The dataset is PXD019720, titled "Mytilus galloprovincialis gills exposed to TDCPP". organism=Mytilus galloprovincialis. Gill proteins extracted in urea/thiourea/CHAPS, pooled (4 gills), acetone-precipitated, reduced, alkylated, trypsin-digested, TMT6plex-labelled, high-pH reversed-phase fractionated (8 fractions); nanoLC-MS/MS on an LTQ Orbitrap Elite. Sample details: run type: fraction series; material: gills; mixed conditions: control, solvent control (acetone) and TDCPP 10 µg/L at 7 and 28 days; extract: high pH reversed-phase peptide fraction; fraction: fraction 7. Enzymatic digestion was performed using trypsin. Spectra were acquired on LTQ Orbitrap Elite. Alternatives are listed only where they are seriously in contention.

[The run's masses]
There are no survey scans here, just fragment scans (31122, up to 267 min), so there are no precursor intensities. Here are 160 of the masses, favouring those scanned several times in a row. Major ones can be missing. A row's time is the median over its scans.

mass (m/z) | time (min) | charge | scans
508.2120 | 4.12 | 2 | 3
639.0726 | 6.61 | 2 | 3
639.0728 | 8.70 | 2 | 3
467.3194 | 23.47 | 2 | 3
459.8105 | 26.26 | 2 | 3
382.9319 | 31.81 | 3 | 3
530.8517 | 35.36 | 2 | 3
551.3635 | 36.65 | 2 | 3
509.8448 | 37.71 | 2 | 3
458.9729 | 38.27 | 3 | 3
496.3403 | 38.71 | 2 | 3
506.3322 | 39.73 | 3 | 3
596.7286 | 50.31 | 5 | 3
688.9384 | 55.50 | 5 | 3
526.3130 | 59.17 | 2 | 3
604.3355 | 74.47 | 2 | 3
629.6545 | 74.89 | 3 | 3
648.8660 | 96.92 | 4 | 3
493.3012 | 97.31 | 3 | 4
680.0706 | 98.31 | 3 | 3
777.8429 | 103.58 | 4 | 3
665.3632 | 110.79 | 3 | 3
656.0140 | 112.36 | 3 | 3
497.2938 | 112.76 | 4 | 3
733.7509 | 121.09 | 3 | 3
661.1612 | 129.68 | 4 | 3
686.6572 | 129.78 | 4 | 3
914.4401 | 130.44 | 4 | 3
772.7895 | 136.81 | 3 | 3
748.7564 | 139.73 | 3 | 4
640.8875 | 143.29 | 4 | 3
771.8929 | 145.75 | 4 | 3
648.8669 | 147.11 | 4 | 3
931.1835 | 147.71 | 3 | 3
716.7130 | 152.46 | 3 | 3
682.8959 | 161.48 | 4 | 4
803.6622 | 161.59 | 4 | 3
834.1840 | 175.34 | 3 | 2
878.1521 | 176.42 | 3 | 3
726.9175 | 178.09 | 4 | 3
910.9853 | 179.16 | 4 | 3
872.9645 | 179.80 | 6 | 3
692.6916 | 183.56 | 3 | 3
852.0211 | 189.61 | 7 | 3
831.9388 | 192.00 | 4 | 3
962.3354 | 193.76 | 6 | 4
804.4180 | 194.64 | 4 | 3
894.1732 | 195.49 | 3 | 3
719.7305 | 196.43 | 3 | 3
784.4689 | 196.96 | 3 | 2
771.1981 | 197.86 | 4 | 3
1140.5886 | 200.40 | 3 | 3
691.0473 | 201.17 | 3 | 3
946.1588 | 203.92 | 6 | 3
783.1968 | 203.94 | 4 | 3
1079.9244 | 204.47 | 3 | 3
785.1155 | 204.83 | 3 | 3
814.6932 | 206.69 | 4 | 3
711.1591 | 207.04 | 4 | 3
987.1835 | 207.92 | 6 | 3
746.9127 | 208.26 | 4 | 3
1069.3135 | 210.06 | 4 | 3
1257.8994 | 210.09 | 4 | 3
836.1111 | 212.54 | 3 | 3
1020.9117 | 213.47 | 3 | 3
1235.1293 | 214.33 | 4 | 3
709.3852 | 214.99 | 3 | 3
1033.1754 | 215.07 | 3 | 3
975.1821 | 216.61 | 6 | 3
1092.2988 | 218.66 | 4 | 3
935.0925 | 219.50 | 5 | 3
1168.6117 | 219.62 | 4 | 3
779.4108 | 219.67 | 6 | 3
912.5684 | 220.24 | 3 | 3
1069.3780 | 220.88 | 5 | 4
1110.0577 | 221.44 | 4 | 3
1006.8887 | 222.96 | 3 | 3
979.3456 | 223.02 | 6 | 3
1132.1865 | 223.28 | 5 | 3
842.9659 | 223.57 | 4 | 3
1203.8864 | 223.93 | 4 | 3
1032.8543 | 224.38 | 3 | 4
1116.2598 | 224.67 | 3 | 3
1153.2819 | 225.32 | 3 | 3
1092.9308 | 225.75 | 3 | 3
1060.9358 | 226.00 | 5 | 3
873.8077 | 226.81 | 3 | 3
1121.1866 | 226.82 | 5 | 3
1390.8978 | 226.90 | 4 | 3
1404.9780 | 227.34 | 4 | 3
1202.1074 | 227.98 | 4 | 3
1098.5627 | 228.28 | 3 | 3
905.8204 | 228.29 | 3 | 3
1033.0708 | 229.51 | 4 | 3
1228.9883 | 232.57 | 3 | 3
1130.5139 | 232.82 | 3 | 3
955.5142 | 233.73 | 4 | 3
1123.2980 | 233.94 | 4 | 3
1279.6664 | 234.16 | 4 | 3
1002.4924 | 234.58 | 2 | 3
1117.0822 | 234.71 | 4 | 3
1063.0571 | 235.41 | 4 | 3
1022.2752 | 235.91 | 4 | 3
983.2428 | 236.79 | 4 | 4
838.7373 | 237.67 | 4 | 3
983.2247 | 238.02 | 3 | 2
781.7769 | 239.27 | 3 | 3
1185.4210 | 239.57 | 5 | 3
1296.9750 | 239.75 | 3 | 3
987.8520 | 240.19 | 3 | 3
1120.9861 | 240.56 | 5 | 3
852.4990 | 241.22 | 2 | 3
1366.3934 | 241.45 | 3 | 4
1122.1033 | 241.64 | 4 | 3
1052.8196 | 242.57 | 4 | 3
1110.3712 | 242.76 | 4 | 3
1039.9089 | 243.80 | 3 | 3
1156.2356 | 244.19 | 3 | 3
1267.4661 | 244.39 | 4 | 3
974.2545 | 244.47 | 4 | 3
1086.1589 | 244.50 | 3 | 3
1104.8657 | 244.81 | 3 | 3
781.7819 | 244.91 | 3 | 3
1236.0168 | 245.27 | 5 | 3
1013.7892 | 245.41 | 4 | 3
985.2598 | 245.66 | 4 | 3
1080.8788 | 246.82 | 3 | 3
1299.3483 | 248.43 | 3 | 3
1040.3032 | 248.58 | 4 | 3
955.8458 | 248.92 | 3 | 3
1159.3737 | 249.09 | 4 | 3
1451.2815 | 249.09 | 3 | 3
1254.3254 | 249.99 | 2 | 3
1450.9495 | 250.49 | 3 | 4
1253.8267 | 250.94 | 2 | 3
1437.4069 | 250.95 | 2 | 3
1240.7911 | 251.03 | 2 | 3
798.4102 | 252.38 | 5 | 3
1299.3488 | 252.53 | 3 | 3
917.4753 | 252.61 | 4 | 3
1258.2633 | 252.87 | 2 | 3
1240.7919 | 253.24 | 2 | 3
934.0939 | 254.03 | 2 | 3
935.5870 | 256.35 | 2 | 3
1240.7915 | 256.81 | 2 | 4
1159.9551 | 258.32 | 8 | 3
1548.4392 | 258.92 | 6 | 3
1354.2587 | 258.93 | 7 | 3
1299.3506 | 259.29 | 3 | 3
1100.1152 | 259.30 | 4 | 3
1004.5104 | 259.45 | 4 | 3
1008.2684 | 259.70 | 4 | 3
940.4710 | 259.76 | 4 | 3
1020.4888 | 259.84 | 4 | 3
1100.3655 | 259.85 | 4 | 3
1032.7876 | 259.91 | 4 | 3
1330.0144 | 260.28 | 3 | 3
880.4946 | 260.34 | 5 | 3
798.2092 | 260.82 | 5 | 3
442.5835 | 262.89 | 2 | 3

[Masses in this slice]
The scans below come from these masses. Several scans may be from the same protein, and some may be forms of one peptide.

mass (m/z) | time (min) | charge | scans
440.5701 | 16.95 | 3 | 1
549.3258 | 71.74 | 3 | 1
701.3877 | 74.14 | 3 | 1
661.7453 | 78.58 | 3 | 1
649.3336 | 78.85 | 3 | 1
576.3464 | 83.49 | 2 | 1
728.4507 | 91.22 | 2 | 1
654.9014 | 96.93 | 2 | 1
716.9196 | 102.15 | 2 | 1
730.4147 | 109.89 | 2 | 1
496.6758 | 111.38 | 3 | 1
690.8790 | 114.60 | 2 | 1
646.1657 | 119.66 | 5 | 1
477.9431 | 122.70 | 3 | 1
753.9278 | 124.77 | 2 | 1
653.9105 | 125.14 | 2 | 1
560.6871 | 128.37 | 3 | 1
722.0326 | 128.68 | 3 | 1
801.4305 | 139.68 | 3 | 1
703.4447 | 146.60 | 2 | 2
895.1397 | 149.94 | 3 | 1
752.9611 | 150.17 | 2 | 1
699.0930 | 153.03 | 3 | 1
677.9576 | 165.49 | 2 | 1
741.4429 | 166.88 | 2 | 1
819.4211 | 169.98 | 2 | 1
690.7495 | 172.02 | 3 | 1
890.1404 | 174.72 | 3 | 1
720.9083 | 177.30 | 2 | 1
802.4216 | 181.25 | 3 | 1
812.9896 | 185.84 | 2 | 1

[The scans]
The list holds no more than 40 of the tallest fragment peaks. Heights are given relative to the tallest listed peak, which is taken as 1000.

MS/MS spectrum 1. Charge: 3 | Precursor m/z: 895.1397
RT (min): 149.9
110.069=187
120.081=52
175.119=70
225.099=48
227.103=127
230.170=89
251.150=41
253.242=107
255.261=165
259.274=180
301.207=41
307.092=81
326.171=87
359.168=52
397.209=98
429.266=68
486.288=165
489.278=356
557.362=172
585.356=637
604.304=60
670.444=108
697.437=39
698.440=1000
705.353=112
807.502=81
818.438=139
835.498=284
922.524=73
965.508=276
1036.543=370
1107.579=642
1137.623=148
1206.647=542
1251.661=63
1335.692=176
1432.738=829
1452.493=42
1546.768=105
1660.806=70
Call: [+229.1629]-AQGVLHSTNNPEVAAFITDINSR 99%
Source protein: Nesprin-1 (MGAL_10B088968, A0A8B6F2T3)
Explained peaks:
698.440  b5
1432.738  y13
1107.579  y10
585.356  b4
1206.647  y11
1036.543  y9
489.278  y4
835.498  b6
965.508  y8
110.069  imm H
1335.692  y12
557.362  a4
486.288  b3
1137.623  b9
818.438  y7
227.103  int. PE
705.353  y6
670.444  a5
397.209  int. PEVA
230.170  intact tag
326.171  int. PEV
807.502  a6
922.524  b7
175.119  y1
429.266  b2
1251.661  b10
604.304  y5
120.081  imm F
359.168  y3-NH3
225.099  int. HS
301.207  b1
251.150  int. LH

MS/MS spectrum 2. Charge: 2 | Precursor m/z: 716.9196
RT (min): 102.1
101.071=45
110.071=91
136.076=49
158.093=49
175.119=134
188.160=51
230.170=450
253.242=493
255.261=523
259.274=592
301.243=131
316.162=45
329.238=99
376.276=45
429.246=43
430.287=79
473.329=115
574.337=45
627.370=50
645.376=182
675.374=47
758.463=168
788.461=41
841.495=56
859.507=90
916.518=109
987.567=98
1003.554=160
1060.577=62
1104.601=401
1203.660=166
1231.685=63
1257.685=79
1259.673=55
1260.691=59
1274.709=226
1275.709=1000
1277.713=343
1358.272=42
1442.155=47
Call: [+229.1629]-VTSQLTQLSAR 99%
Source protein: Nesprin-1 (MGAL_10B088968, A0A8B6F2T3)
Explained peaks:
230.170  intact tag
1104.601  y10
645.376  b4
758.463  b5
1003.554  y9
175.119  y1
301.243  a1
916.518  y8
329.238  b1
987.567  b7
859.507  b6
430.287  b2
841.495  b6-H2O
627.370  b4-H2O
158.093  y1-NH3
675.374  y6
101.071  imm Q
316.162  y3-NH3
574.337  y5
429.246  y4-NH3
788.461  y7

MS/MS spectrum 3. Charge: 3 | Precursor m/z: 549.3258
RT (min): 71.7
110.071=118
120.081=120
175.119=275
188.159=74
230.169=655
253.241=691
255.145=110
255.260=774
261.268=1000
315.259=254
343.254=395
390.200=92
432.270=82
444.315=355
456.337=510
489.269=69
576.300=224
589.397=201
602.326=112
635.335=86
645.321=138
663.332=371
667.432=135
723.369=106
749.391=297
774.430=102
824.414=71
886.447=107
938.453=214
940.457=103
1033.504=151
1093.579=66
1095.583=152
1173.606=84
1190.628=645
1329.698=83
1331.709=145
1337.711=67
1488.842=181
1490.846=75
Call: [+229.1629]-ILPNTSSDGK[+229.1629]R 99%
Source protein: Nesprin-1 (MGAL_10B088968, A0A8B6F2T3)
Explained peaks:
230.169  intact tag
1190.628  y9
456.337  b2
343.254  b1
175.119  y1
315.259  a1
589.397  y3
667.432  b4
774.430  y5-NH3
1173.606  y9-NH3
1093.579  y8

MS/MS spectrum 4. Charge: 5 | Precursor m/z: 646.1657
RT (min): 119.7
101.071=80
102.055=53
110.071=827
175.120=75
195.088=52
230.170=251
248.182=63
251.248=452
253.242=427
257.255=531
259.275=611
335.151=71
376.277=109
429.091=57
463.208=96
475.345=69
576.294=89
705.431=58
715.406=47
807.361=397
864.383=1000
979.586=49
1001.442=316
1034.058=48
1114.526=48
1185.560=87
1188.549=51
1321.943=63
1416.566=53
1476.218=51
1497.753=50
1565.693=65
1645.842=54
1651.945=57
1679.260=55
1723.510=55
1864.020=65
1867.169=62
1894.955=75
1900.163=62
Call: [+229.1629]-SLK[+229.1629]EIGLEQDK[+229.1629]IALHGC[+57.0215]AIQC[+57.0215]R 90%
Source protein: Pyruvate carboxylase (MGAL_10B012216, A0A8B6G4A3)
Explained peaks:
864.383  y7
110.071  imm H
807.361  y6
1001.442  y8
230.170  intact tag
463.208  y3
576.294  y4
1185.560  y10
101.071  imm Q
175.120  y1
335.151  y2
102.055  imm E
195.088  int. HG
1114.526  y9

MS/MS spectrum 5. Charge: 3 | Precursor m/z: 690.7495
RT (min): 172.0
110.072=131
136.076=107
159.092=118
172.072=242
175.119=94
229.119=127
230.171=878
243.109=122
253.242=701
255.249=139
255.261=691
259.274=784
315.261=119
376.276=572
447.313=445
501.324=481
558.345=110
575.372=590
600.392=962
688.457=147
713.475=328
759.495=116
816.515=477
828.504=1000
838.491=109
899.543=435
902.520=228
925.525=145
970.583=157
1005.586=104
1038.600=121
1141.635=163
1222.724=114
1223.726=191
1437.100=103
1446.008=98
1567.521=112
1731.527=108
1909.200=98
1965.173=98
Call: [+229.1629]-ASLVIDAANGIGAIQAK[+229.1629] 99%
Source protein: Phosphoacetylglucosamine mutase (MGAL_10B002635, A0A8B6DE11)
Explained peaks:
828.504  b6
600.392  b4
230.171  intact tag
575.372  y3
376.276  y1
501.324  b3
816.515  y6
447.313  y2
899.543  b7
713.475  b5
172.072  int. NG
1141.635  b10
970.583  b8
688.457  y4
229.119  int. ID
243.109  int. ANG
759.495  y5
558.345  y3-NH3

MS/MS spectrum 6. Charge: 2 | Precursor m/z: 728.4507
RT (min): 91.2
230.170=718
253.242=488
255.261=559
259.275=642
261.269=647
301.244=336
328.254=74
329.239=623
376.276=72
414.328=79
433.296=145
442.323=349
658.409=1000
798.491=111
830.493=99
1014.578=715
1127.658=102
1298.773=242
Call: [+229.1629]-VLPSTAPQGK[+229.1629] 99%
Source protein: Nesprin-1 (MGAL_10B088968, A0A8B6F2T3)
Explained peaks:
658.409  y4
230.170  intact tag
1014.578  y8
329.239  b1
442.323  b2
301.244  a1
433.296  y2
798.491  b6
1127.658  y9
830.493  y6
414.328  a2
376.276  y1

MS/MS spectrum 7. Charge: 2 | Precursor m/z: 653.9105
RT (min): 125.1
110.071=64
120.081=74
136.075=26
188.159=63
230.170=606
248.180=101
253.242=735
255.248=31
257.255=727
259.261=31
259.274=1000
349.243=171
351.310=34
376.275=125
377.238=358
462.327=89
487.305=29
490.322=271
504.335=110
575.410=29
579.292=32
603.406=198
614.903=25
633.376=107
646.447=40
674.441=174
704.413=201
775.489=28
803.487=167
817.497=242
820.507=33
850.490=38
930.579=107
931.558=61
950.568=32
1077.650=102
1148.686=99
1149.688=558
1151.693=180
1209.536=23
Call: [+229.1629]-FILAEQK[+229.1629] 99%
Source protein: fructose-bisphosphatase (MGAL_10B059174, A0A8B6FY69)
Explained peaks:
230.170  intact tag
377.238  b1
490.322  b2
817.497  y5
704.413  y4
603.406  b3
674.441  b4
349.243  a1
803.487  b5
376.275  y1
504.335  y2
930.579  y6
633.376  y3
462.327  a2
120.081  imm F
646.447  a4
575.410  a3
487.305  y2-NH3
775.489  a5

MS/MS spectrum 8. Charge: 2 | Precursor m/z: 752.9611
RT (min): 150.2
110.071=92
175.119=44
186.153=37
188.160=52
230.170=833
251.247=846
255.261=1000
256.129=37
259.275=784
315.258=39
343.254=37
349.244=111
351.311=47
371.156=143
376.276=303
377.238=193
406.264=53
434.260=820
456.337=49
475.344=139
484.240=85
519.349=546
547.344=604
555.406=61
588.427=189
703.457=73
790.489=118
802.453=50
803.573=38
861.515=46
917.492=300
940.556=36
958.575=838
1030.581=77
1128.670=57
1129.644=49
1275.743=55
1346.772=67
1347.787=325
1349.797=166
Call: [+229.1629]-FGIPASDLVK[+229.1629] 99%
Source protein: Uncharacterized protein (MGAL_10B044163, A0A8B6CM42)
Explained peaks:
958.575  y7
230.170  intact tag
434.260  b2
547.344  b3
519.349  a3
376.276  y1
917.492  b7
377.238  b1
588.427  y3
371.156  int. PASD
475.344  y2
790.489  y5
349.244  a1
484.240  int. PASDL
1030.581  b8
703.457  y4
406.264  a2
1129.644  b9
861.515  y6
256.129  int. PAS

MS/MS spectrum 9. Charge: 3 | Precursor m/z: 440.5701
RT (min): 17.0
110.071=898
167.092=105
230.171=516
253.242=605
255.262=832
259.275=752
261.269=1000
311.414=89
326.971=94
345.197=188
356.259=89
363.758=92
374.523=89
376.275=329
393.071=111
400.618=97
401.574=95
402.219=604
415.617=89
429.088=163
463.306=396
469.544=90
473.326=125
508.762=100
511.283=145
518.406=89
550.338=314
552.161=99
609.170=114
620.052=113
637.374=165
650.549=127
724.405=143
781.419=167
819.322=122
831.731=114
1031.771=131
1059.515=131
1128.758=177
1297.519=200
Call: [+229.1629]-DGHGSSSSK[+229.1629] 99%
Source protein: DNA topoisomerase I (MGAL_10B022639, A0A8B6CL61)
Explained peaks:
110.071  imm H
402.219  b2
230.171  intact tag
463.306  y2
376.275  y1
550.338  y3
345.197  b1
781.419  y6
637.374  y4
511.283  a3
724.405  y5

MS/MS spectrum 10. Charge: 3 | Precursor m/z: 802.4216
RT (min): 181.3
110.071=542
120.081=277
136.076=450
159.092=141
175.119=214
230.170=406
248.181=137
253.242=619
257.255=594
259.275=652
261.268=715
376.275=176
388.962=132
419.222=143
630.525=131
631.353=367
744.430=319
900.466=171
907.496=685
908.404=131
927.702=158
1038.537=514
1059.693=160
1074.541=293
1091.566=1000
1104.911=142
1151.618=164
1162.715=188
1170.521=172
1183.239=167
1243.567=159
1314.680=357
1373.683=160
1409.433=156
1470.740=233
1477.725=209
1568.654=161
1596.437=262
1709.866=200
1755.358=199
Call: [+229.1629]-REISNFDYLMYLNTIAGR 90%
Source protein: BEACH domain-containing protein (MGAL_10B025044, A0A8B6EES1)
Explained peaks:
1091.566  b7
907.496  y8
1038.537  y9
136.076  imm Y
230.170  intact tag
631.353  y6
1314.680  y11
744.430  y7
1074.541  b7-NH3
120.081  imm F
175.119  y1
1151.618  y10

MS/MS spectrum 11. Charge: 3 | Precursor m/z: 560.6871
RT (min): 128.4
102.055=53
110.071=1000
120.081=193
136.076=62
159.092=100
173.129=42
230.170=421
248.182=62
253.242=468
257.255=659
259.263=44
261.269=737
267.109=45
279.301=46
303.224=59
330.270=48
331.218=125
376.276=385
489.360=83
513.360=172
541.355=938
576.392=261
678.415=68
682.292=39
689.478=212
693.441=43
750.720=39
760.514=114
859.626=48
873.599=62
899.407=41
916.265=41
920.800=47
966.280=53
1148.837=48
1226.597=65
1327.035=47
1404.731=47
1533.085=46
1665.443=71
Call: [+229.1629]-TPLHELALSIK[+229.1629] 99%
Source protein: RNA helicase (MGAL_10B012786, A0A8B6BKC1)
Explained peaks:
110.071  imm H
541.355  b3
230.170  intact tag
376.276  y1
576.392  y3
689.478  y4
513.360  a3
331.218  b1
760.514  y5
489.360  y2
678.415  b4
873.599  y6
303.224  a1
102.055  imm E
267.109  int. HE

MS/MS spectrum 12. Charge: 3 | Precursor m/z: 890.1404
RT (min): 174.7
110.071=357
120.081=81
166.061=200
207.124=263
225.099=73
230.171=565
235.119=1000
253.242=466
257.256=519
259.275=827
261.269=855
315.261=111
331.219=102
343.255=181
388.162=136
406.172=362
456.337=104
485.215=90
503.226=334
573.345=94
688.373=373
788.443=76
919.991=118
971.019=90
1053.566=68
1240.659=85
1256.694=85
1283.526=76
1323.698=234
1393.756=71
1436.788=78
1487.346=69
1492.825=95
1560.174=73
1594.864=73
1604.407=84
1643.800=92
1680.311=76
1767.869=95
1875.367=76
Call: [+229.1629]-TLEDYK[+229.1629]NAVTMNTLLPHSY 90%
Source protein: S-methyl-5'-thioadenosine phosphorylase (MGAL_10B008149, A0A8B6EJH7)
Explained peaks:
230.171  intact tag
688.373  b4
406.172  y3
110.071  imm H
503.226  y4
388.162  y3-H2O
919.991  b12 2+
331.219  b1
573.345  b3
485.215  y4-H2O
788.443  b10-H2O 2+

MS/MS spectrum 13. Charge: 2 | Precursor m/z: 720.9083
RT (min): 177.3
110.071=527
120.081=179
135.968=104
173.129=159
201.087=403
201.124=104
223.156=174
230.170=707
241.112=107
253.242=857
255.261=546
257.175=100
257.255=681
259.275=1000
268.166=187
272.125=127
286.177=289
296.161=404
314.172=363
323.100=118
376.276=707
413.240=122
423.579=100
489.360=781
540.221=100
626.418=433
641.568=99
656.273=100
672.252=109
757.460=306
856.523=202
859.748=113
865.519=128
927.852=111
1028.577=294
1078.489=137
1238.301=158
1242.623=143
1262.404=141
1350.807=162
Call: [+42.0106]-ASLVGDVMHLK[+229.1629] 99%
Source protein: Metaxin (MGAL_10B055998, A0A8B6CH98)
Explained peaks:
489.360  y2
230.170  intact tag
376.276  y1
110.071  imm H
626.418  y3
296.161  b3-H2O
201.087  b2
314.172  b3
757.460  y4
1028.577  y7
286.177  a3
856.523  y5
173.129  int. SL-CO
272.125  int. VGD
413.240  b4
201.124  int. SL

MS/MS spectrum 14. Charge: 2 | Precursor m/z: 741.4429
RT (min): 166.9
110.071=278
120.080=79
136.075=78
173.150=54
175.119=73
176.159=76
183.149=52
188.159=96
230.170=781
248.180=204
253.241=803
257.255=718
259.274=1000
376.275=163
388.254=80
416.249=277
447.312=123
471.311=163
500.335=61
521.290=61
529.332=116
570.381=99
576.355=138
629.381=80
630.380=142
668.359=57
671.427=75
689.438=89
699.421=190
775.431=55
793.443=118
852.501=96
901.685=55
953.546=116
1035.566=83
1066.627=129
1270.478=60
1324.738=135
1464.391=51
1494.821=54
Call: [+229.1629]-WLTYIEAK[+229.1629] 99%
Source protein: TIR domain-containing protein (MGAL_10B008032, A0A8B6H6R1)
Explained peaks:
230.170  intact tag
416.249  b1
376.275  y1
630.380  b3
576.355  y3
1066.627  y7
447.312  y2
793.443  b4
953.546  y6
529.332  b2
852.501  y5
689.438  y4
1035.566  b6
388.254  a1
136.075  imm Y
671.427  y4-H2O
775.431  b4-H2O

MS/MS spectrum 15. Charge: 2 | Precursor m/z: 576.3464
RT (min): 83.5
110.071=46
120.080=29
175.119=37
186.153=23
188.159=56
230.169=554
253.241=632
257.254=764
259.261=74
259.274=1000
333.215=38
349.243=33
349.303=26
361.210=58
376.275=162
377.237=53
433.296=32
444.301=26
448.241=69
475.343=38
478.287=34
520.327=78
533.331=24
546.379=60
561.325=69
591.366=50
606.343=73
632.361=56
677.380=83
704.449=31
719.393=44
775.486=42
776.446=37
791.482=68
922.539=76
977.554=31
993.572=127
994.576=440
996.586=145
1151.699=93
Call: [+229.1629]-MSLASGK[+229.1629] 90%
Source protein: BEACH domain-containing protein (MGAL_10B025044, A0A8B6EES1)
Explained peaks:
230.169  intact tag
376.275  y1
520.327  y3
448.241  b2
561.325  b3
791.482  y6
361.210  b1
632.361  b4
591.366  y4
719.393  b5
333.215  a1
433.296  y2
704.449  y5
533.331  a3

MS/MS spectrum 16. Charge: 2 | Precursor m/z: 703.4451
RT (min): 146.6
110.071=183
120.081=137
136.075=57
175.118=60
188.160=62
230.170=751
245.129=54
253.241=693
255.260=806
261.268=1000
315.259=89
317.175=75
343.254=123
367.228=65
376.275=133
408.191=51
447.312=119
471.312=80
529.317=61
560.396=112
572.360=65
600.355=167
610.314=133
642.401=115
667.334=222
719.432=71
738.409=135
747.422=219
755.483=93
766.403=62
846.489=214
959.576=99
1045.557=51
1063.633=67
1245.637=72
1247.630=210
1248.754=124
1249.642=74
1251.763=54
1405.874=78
Call: [+229.1629]-LQEFVIAK[+229.1629] 99%
Source protein: Nesprin-1 (MGAL_10B088968, A0A8B6F2T3)
Explained peaks:
230.170  intact tag
747.422  b4
846.489  b5
600.355  b3
120.081  imm F
376.275  y1
343.254  b1
447.312  y2
560.396  y3
959.576  b6
315.259  a1
471.312  b2
1405.874  precursor
719.432  a4
1063.633  y7
572.360  a3

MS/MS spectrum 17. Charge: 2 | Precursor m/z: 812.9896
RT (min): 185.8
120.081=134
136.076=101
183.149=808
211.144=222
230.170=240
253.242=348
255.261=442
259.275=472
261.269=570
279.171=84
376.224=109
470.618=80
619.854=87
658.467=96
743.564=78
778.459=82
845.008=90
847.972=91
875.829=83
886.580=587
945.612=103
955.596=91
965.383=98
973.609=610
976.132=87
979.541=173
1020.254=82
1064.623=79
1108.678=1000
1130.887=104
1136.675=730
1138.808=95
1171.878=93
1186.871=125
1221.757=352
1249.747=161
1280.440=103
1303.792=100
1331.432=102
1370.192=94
Call: [+229.1629]-AK[+229.1629]IDSYIPIF 99%
Source protein: V-type proton ATPase subunit (MGAL_10B042945, A0A8B6G7D2)
Explained peaks:
1108.678  a6
1136.675  b6
973.609  b5
886.580  b4
1221.757  a7
230.170  intact tag
1249.747  b7
120.081  imm F
376.224  y3
945.612  a5
136.076  imm Y
658.467  b2
955.596  b5-H2O
279.171  y2

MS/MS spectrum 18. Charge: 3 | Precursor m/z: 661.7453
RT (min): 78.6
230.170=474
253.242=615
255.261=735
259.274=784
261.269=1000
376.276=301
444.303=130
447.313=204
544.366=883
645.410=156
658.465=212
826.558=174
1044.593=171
Call: [+229.1629]-AK[+229.1629]PAIGPGSTTPAK[+229.1629] 99%
Source protein: Intraflagellar transport protein 56 (MGAL_10B033604, A0A8B6C9P1)
Explained peaks:
544.366  y3
230.170  intact tag
376.276  y1
658.465  b2
447.313  y2
826.558  b4
1044.593  y9
645.410  y4

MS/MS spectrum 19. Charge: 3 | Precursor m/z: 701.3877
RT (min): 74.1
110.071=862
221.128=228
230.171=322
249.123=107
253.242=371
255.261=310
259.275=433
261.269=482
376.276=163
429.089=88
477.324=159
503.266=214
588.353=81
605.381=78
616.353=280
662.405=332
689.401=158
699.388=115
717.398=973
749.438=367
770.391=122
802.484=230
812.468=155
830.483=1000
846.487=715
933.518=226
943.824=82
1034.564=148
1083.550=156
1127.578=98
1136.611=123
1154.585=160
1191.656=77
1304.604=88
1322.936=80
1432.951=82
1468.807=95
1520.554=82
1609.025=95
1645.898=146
Call: [+229.1629]-SGELTLHTTSPSGQTK[+229.1629] 99%
Source protein: Nesprin-1 (MGAL_10B088968, A0A8B6F2T3)
Explained peaks:
830.483  b6
717.398  b5
110.071  imm H
846.487  y6
749.438  y5
662.405  y4
230.171  intact tag
616.353  b4
802.484  a6
933.518  y7
503.266  b3
376.276  y1
477.324  y2
689.401  a5
812.468  b6-H2O
1034.564  y8
699.388  b5-H2O
1468.807  y12-H2O
588.353  y3-NH3
605.381  y3

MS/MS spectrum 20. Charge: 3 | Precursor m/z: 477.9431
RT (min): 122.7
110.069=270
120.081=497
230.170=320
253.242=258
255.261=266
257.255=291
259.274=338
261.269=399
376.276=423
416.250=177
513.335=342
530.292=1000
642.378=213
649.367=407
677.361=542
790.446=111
Call: [+229.1629]-WNFLEHK[+229.1629] 99%
Source protein: DNA topoisomerase I (MGAL_10B022639, A0A8B6CL61)
Explained peaks:
530.292  b2
677.361  b3
120.081  imm F
376.276  y1
649.367  a3
513.335  y2
230.170  intact tag
110.069  imm H
642.378  y3
416.250  b1
790.446  b4

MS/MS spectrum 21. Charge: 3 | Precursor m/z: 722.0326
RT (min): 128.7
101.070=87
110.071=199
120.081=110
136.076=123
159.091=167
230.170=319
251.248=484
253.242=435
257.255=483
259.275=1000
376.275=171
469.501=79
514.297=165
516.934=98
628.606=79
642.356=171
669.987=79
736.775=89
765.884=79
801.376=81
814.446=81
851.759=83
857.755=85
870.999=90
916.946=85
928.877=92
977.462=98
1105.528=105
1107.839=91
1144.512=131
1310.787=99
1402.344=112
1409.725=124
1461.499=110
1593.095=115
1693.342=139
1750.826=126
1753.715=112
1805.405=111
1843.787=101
Call: [+229.1629]-FHQWMNQMENNVK[+229.1629] 40%
Source protein: Nesprin-1 (MGAL_10B088968, A0A8B6F2T3), if the peptide is right
Explained peaks:
230.170  intact tag
110.071  imm H
376.275  y1
642.356  b3
159.091  imm W
514.297  b2
120.081  imm F
101.070  imm Q
814.446  y5-H2O

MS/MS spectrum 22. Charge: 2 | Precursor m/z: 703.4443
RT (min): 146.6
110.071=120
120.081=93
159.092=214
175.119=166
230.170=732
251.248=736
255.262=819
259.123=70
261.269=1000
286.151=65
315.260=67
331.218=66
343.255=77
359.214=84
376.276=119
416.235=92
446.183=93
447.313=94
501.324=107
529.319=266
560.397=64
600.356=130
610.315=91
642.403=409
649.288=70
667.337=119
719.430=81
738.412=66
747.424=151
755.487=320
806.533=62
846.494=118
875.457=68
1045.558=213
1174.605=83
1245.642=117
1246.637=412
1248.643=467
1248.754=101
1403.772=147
Same precursor as scan 16 and at about the same time. Recurring here: that scan's b1, b3, b4, b5, y1, y2 and y3.
Call: [+229.1629]-LQEFVIAK[+229.1629] 90%
Source protein: Nesprin-1 (MGAL_10B088968, A0A8B6F2T3)
Explained peaks:
230.170  intact tag
747.424  b4
600.356  b3
376.276  y1
846.494  b5
447.313  y2
120.081  imm F
719.430  a4
343.255  b1
315.260  a1
560.397  y3
806.533  y5

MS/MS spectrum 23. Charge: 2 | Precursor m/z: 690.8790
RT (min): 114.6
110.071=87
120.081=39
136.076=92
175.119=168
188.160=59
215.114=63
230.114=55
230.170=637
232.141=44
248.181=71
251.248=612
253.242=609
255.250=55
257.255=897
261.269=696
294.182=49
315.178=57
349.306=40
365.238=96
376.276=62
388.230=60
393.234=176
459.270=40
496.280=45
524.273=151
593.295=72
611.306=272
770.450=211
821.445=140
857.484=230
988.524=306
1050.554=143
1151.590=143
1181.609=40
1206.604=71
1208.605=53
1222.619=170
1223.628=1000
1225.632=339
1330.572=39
Call: [+229.1629]-YMSPLTAGVGR 99%
Source protein: Uncharacterized protein (MGAL_10B051171, A0A8B6FB57)
Explained peaks:
230.170  intact tag
988.524  y10
611.306  b3
857.484  y9
770.450  y8
393.234  b1
175.119  y1
524.273  b2
1050.554  b8
821.445  b5
365.238  a1
136.076  imm Y
593.295  b3-H2O
215.114  y2-NH3
388.230  y4
230.114  int. TAG
496.280  a2
232.141  y2
459.270  y5

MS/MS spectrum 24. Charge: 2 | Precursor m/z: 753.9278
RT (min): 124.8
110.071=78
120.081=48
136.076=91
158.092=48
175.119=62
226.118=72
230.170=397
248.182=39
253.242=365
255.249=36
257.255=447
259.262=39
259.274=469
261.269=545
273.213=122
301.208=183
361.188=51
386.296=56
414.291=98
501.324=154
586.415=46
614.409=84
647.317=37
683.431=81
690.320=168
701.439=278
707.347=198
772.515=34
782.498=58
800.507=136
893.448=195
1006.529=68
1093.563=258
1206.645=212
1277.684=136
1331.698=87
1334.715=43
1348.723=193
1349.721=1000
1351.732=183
Call: [+229.1629]-ALSISVPAGYSGR 99%
Source protein: Cleavage and polyadenylation specificity factor subunit 6 (MGAL_10B010384, A0A8B6GKI2)
Explained peaks:
230.170  intact tag
701.439  b5
1093.563  y11
1206.645  y12
707.347  y7
893.448  y9
301.208  b1
690.320  y7-NH3
501.324  b3
800.507  b6
273.213  a1
414.291  b2
136.076  imm Y
614.409  b4
683.431  b5-H2O
226.118  int. PAG
1006.529  y10
175.119  y1
782.498  b6-H2O
386.296  a2
158.092  y1-NH3
586.415  a4
772.515  a6

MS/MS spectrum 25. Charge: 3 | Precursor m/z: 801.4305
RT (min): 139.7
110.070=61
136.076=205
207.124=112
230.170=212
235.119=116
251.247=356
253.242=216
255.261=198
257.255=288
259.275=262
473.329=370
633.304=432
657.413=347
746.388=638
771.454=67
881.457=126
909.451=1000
Call: [+229.1629]-NSSDLYPHLVEFNPSPK[+229.1629] 90%
Source protein: Uncharacterized protein (MGAL_10B044163, A0A8B6CM42)
Explained peaks:
909.451  b6
746.388  b5
633.304  b4
473.329  y2
657.413  y4
230.170  intact tag
136.076  imm Y
881.457  a6
235.119  int. PH
207.124  int. PH-CO
771.454  y5
110.070  imm H

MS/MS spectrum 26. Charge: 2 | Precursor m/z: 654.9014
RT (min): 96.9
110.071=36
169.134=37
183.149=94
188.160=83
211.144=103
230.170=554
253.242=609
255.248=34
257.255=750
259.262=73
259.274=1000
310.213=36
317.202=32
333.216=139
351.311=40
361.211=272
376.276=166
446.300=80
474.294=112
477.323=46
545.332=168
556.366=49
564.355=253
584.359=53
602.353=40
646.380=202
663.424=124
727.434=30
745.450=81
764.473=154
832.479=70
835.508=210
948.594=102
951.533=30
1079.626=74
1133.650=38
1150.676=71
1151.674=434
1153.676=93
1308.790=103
Call: [+229.1629]-MIATVSTK[+229.1629] 99%
Source protein: UDPglucose 6-dehydrogenase (MGAL_10B028227, A0A8B6HJW6)
Explained peaks:
230.170  intact tag
361.211  b1
564.355  y3
835.508  y6
646.380  b4
545.332  b3
376.276  y1
764.473  y5
333.216  a1
663.424  y4
474.294  b2
1308.790  precursor
948.594  y7
745.450  b5
446.300  a2
832.479  b6
477.323  y2
727.434  b5-H2O

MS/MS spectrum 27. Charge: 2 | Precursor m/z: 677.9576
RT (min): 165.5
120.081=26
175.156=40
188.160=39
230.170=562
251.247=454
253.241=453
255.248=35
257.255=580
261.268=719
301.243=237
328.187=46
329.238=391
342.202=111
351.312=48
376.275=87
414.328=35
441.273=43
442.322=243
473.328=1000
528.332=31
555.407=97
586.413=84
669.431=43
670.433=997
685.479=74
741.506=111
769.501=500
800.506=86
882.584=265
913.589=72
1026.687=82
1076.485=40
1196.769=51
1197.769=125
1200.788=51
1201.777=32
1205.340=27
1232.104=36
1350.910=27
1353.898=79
Call: [+229.1629]-VLLDVIPK[+229.1629] 99%
Source protein: S-methyl-5'-thioadenosine phosphorylase (MGAL_10B008149, A0A8B6EJH7)
Explained peaks:
473.328  y2
670.433  b4
230.170  intact tag
769.501  b5
329.238  b1
882.584  b6
442.322  b2
301.243  a1
342.202  int. LLD
741.506  a5
555.407  b3
376.275  y1
800.506  y5
586.413  y3
685.479  y4
913.589  y6
328.187  int. LDV
441.273  int. LLDV
414.328  a2

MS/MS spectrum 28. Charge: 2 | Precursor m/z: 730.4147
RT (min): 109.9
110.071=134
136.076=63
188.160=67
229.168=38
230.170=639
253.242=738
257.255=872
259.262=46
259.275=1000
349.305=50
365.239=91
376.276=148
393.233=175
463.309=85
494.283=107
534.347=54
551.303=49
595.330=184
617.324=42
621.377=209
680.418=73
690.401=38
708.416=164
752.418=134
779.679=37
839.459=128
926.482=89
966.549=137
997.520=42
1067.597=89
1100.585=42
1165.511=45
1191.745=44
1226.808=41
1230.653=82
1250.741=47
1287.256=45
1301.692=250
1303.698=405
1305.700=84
Call: [+229.1629]-YTTLMSASK[+229.1629] 99%
Source protein: Nesprin-1 (MGAL_10B088968, A0A8B6F2T3)
Explained peaks:
230.170  intact tag
621.377  y4
595.330  b3
393.233  b1
708.416  b4
376.276  y1
966.549  y7
752.418  y5
839.459  b5
494.283  b2
365.239  a1
1067.597  y8
926.482  b6
463.309  y2
680.418  a4
136.076  imm Y
534.347  y3
997.520  b7
690.401  b4-H2O

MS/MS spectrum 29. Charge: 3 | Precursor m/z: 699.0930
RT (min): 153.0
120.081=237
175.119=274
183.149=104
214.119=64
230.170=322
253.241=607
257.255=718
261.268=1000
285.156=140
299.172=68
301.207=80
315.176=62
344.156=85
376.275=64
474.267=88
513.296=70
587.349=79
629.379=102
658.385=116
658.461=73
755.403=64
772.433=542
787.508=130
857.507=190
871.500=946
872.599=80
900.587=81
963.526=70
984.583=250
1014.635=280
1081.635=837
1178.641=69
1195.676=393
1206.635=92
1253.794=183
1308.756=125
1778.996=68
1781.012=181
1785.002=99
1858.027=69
Call: [+229.1629]-AK[+229.1629]EINPIVNAIIGER 99%
Source protein: Fatty acid amide hydrolase 2 (MGAL_10B065968, A0A8B6C851)
Explained peaks:
871.500  y8
1081.635  y10
772.433  y7
1195.676  y11
230.170  intact tag
1014.635  b5
175.119  y1
984.583  y9
285.156  int. VNA
787.508  b3
1308.756  y12
658.385  y6
474.267  y4
344.156  y3-NH3
900.587  b4
301.207  b1
872.599  a4
587.349  y5
658.461  b2
1178.641  y11-NH3
299.172  int. NAI
755.403  y7-NH3
214.119  int. VN

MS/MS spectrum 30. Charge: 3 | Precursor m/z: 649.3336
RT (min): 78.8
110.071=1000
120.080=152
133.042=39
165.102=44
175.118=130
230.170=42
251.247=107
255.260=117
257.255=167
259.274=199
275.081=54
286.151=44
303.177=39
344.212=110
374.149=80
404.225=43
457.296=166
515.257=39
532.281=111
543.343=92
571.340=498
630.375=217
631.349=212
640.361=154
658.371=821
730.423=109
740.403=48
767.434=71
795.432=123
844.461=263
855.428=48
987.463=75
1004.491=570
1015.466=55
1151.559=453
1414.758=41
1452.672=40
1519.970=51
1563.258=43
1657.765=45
Call: [+229.1629]-NLNSHFC[+57.0215]NVVQTQR 99%
Source protein: Arfaptin (MGAL_10B009913, A0A8B6EKJ7)
Explained peaks:
110.071  imm H
658.371  b4
1004.491  y8
571.340  b3
1151.559  y9
844.461  y7
630.375  a4
631.349  y5
457.296  b2
640.361  b4-H2O
120.080  imm F
175.118  y1
795.432  b5
532.281  y4
344.212  b1
730.423  y6
543.343  a3
374.149  int. C[+57.0215]NV
987.463  y8-NH3
767.434  a5
275.081  int. C[+57.0215]N
286.151  y2-NH3
404.225  y3
230.170  intact tag
133.042  imm C(cam)
515.257  y4-NH3
303.177  y2

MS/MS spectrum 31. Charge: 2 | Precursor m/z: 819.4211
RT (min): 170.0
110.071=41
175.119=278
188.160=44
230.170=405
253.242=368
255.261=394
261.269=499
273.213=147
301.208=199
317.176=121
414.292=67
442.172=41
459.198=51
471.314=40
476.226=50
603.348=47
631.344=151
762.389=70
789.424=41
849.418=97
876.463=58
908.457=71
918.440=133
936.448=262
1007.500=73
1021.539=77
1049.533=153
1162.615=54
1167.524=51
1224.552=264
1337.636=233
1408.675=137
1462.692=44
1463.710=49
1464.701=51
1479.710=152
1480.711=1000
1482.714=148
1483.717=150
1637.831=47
Call: [+229.1629]-ALGC[+57.0215]MSSLIWDR 99%
Source protein: Citrate synthase (MGAL_10B048303, A0A8B6C153)
Explained peaks:
230.170  intact tag
175.119  y1
1224.552  y10
936.448  b7
1337.636  y11
301.208  b1
1049.533  b8
631.344  b4
273.213  a1
918.440  b7-H2O
849.418  b6
1021.539  a8
1007.500  y8
908.457  a7
762.389  b5
414.292  b2
876.463  y7
1162.615  b9
459.198  y3-NH3
1167.524  y9
476.226  y3
603.348  a4
1637.831  precursor
789.424  y6
471.314  b3

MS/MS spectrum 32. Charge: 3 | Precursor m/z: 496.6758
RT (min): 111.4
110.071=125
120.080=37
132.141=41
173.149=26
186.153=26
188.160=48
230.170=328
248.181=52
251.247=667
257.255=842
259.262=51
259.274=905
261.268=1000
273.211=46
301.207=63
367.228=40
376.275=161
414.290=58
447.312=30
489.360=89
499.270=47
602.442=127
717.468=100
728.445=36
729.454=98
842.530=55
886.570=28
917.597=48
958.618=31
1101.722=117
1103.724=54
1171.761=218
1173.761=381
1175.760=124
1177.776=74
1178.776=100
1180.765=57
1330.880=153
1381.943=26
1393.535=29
Call: [+229.1629]-AIK[+229.1629]DILK[+229.1629] 70%; or [+229.1629]-ALK[+229.1629]DILK[+229.1629] 20%
I/L variants: identical fragment masses.
Source protein: Upstream activation factor subunit UAF30 (MGAL_10B078245, A0A8B6DH22)
Explained peaks under the best match:
230.170  intact tag
376.275  y1
602.442  y3
717.468  y4
489.360  y2
301.207  b1
414.290  b2
273.211  a1
886.570  b4

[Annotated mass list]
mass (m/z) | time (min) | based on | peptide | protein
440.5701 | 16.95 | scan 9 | [+229.1629]-DGHGSSSSK[+229.1629] | DNA topoisomerase I (A0A8B6CL61)
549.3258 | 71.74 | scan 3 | [+229.1629]-ILPNTSSDGK[+229.1629]R | Nesprin-1 (A0A8B6F2T3)
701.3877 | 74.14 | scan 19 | [+229.1629]-SGELTLHTTSPSGQTK[+229.1629] | Nesprin-1 (A0A8B6F2T3)
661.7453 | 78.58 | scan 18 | [+229.1629]-AK[+229.1629]PAIGPGSTTPAK[+229.1629] | Intraflagellar transport protein 56 (A0A8B6C9P1)
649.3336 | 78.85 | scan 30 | [+229.1629]-NLNSHFC[+57.0215]NVVQTQR | Arfaptin (A0A8B6EKJ7)
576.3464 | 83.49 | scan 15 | [+229.1629]-MSLASGK[+229.1629] | BEACH domain-containing protein (A0A8B6EES1)
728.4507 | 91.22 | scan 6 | [+229.1629]-VLPSTAPQGK[+229.1629] | Nesprin-1 (A0A8B6F2T3)
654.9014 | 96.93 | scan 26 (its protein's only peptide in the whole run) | [+229.1629]-MIATVSTK[+229.1629] | UDPglucose 6-dehydrogenase (A0A8B6HJW6) (rests on one peptide)
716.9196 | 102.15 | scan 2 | [+229.1629]-VTSQLTQLSAR | Nesprin-1 (A0A8B6F2T3)
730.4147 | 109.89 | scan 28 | [+229.1629]-YTTLMSASK[+229.1629] | Nesprin-1 (A0A8B6F2T3)
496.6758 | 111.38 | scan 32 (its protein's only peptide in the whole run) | [+229.1629]-AIK[+229.1629]DILK[+229.1629] (I or L uncertain) | Upstream activation factor subunit UAF30 (A0A8B6DH22) (rests on one peptide)
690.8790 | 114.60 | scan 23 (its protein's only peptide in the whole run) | [+229.1629]-YMSPLTAGVGR | Uncharacterized protein (A0A8B6FB57) (rests on one peptide)
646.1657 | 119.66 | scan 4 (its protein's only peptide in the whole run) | [+229.1629]-SLK[+229.1629]EIGLEQDK[+229.1629]IALHGC[+57.0215]AIQC[+57.0215]R | Pyruvate carboxylase (A0A8B6G4A3) (rests on one peptide)
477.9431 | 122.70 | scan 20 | [+229.1629]-WNFLEHK[+229.1629] | DNA topoisomerase I (A0A8B6CL61)
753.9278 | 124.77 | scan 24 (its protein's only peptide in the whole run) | [+229.1629]-ALSISVPAGYSGR | Cleavage and polyadenylation specificity factor subunit 6 (A0A8B6GKI2) (rests on one peptide)
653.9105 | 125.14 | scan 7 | [+229.1629]-FILAEQK[+229.1629] | fructose-bisphosphatase (A0A8B6FY69)
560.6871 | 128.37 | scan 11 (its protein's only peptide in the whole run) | [+229.1629]-TPLHELALSIK[+229.1629] | RNA helicase (A0A8B6BKC1) (rests on one peptide)
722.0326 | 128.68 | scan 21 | [+229.1629]-FHQWMNQMENNVK[+229.1629] (only a guess) | Nesprin-1 (A0A8B6F2T3), if the peptide is right
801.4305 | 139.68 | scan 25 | [+229.1629]-NSSDLYPHLVEFNPSPK[+229.1629] | Uncharacterized protein (A0A8B6CM42)
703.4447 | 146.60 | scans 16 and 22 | [+229.1629]-LQEFVIAK[+229.1629] | Nesprin-1 (A0A8B6F2T3)
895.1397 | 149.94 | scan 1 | [+229.1629]-AQGVLHSTNNPEVAAFITDINSR | Nesprin-1 (A0A8B6F2T3)
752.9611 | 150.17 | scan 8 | [+229.1629]-FGIPASDLVK[+229.1629] | Uncharacterized protein (A0A8B6CM42)
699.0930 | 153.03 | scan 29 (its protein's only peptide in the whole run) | [+229.1629]-AK[+229.1629]EINPIVNAIIGER | Fatty acid amide hydrolase 2 (A0A8B6C851) (rests on one peptide)
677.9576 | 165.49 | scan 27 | [+229.1629]-VLLDVIPK[+229.1629] | S-methyl-5'-thioadenosine phosphorylase (A0A8B6EJH7)
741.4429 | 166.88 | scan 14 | [+229.1629]-WLTYIEAK[+229.1629] | TIR domain-containing protein (A0A8B6H6R1)
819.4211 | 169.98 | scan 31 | [+229.1629]-ALGC[+57.0215]MSSLIWDR | Citrate synthase (A0A8B6C153)
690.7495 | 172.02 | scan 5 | [+229.1629]-ASLVIDAANGIGAIQAK[+229.1629] | Phosphoacetylglucosamine mutase (A0A8B6DE11)
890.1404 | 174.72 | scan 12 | [+229.1629]-TLEDYK[+229.1629]NAVTMNTLLPHSY | S-methyl-5'-thioadenosine phosphorylase (A0A8B6EJH7)
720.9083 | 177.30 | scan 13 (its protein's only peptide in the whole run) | [+42.0106]-ASLVGDVMHLK[+229.1629] | Metaxin (A0A8B6CH98) (rests on one peptide)
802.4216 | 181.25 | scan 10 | [+229.1629]-REISNFDYLMYLNTIAGR | BEACH domain-containing protein (A0A8B6EES1)
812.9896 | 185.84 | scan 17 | [+229.1629]-AK[+229.1629]IDSYIPIF | V-type proton ATPase subunit (A0A8B6G7D2)

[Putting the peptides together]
- Scans 1, 2, 3, 6, 16, 19, 22 and 28: 7 peptides of Nesprin-1 (MGAL_10B088968, A0A8B6F2T3). These scans cover residues 1303-1325, 1596-1605, 2143-2162, 2216-2223, 2450-2465 and 3073-3083 of its 3531 residues. Scan 21 may belong here too.
- Scans 8 and 25: 2 peptides of Uncharacterized protein (MGAL_10B044163, A0A8B6CM42). These scans cover residues 14-30 and 126-135 of its 187 residues.
- Scans 9 and 20: 2 peptides of DNA topoisomerase I (MGAL_10B022639, A0A8B6CL61). These scans cover residues 108-116 and 434-440 of its 982 residues.
- Scans 10 and 15: 2 peptides of BEACH domain-containing protein (MGAL_10B025044, A0A8B6EES1). These scans cover residues 41-47 and 62-79 of its 715 residues.
- Scans 12 and 27: 2 peptides of S-methyl-5'-thioadenosine phosphorylase (MGAL_10B008149, A0A8B6EJH7). These scans cover residues 245-252 and 261-279 of its 279 residues.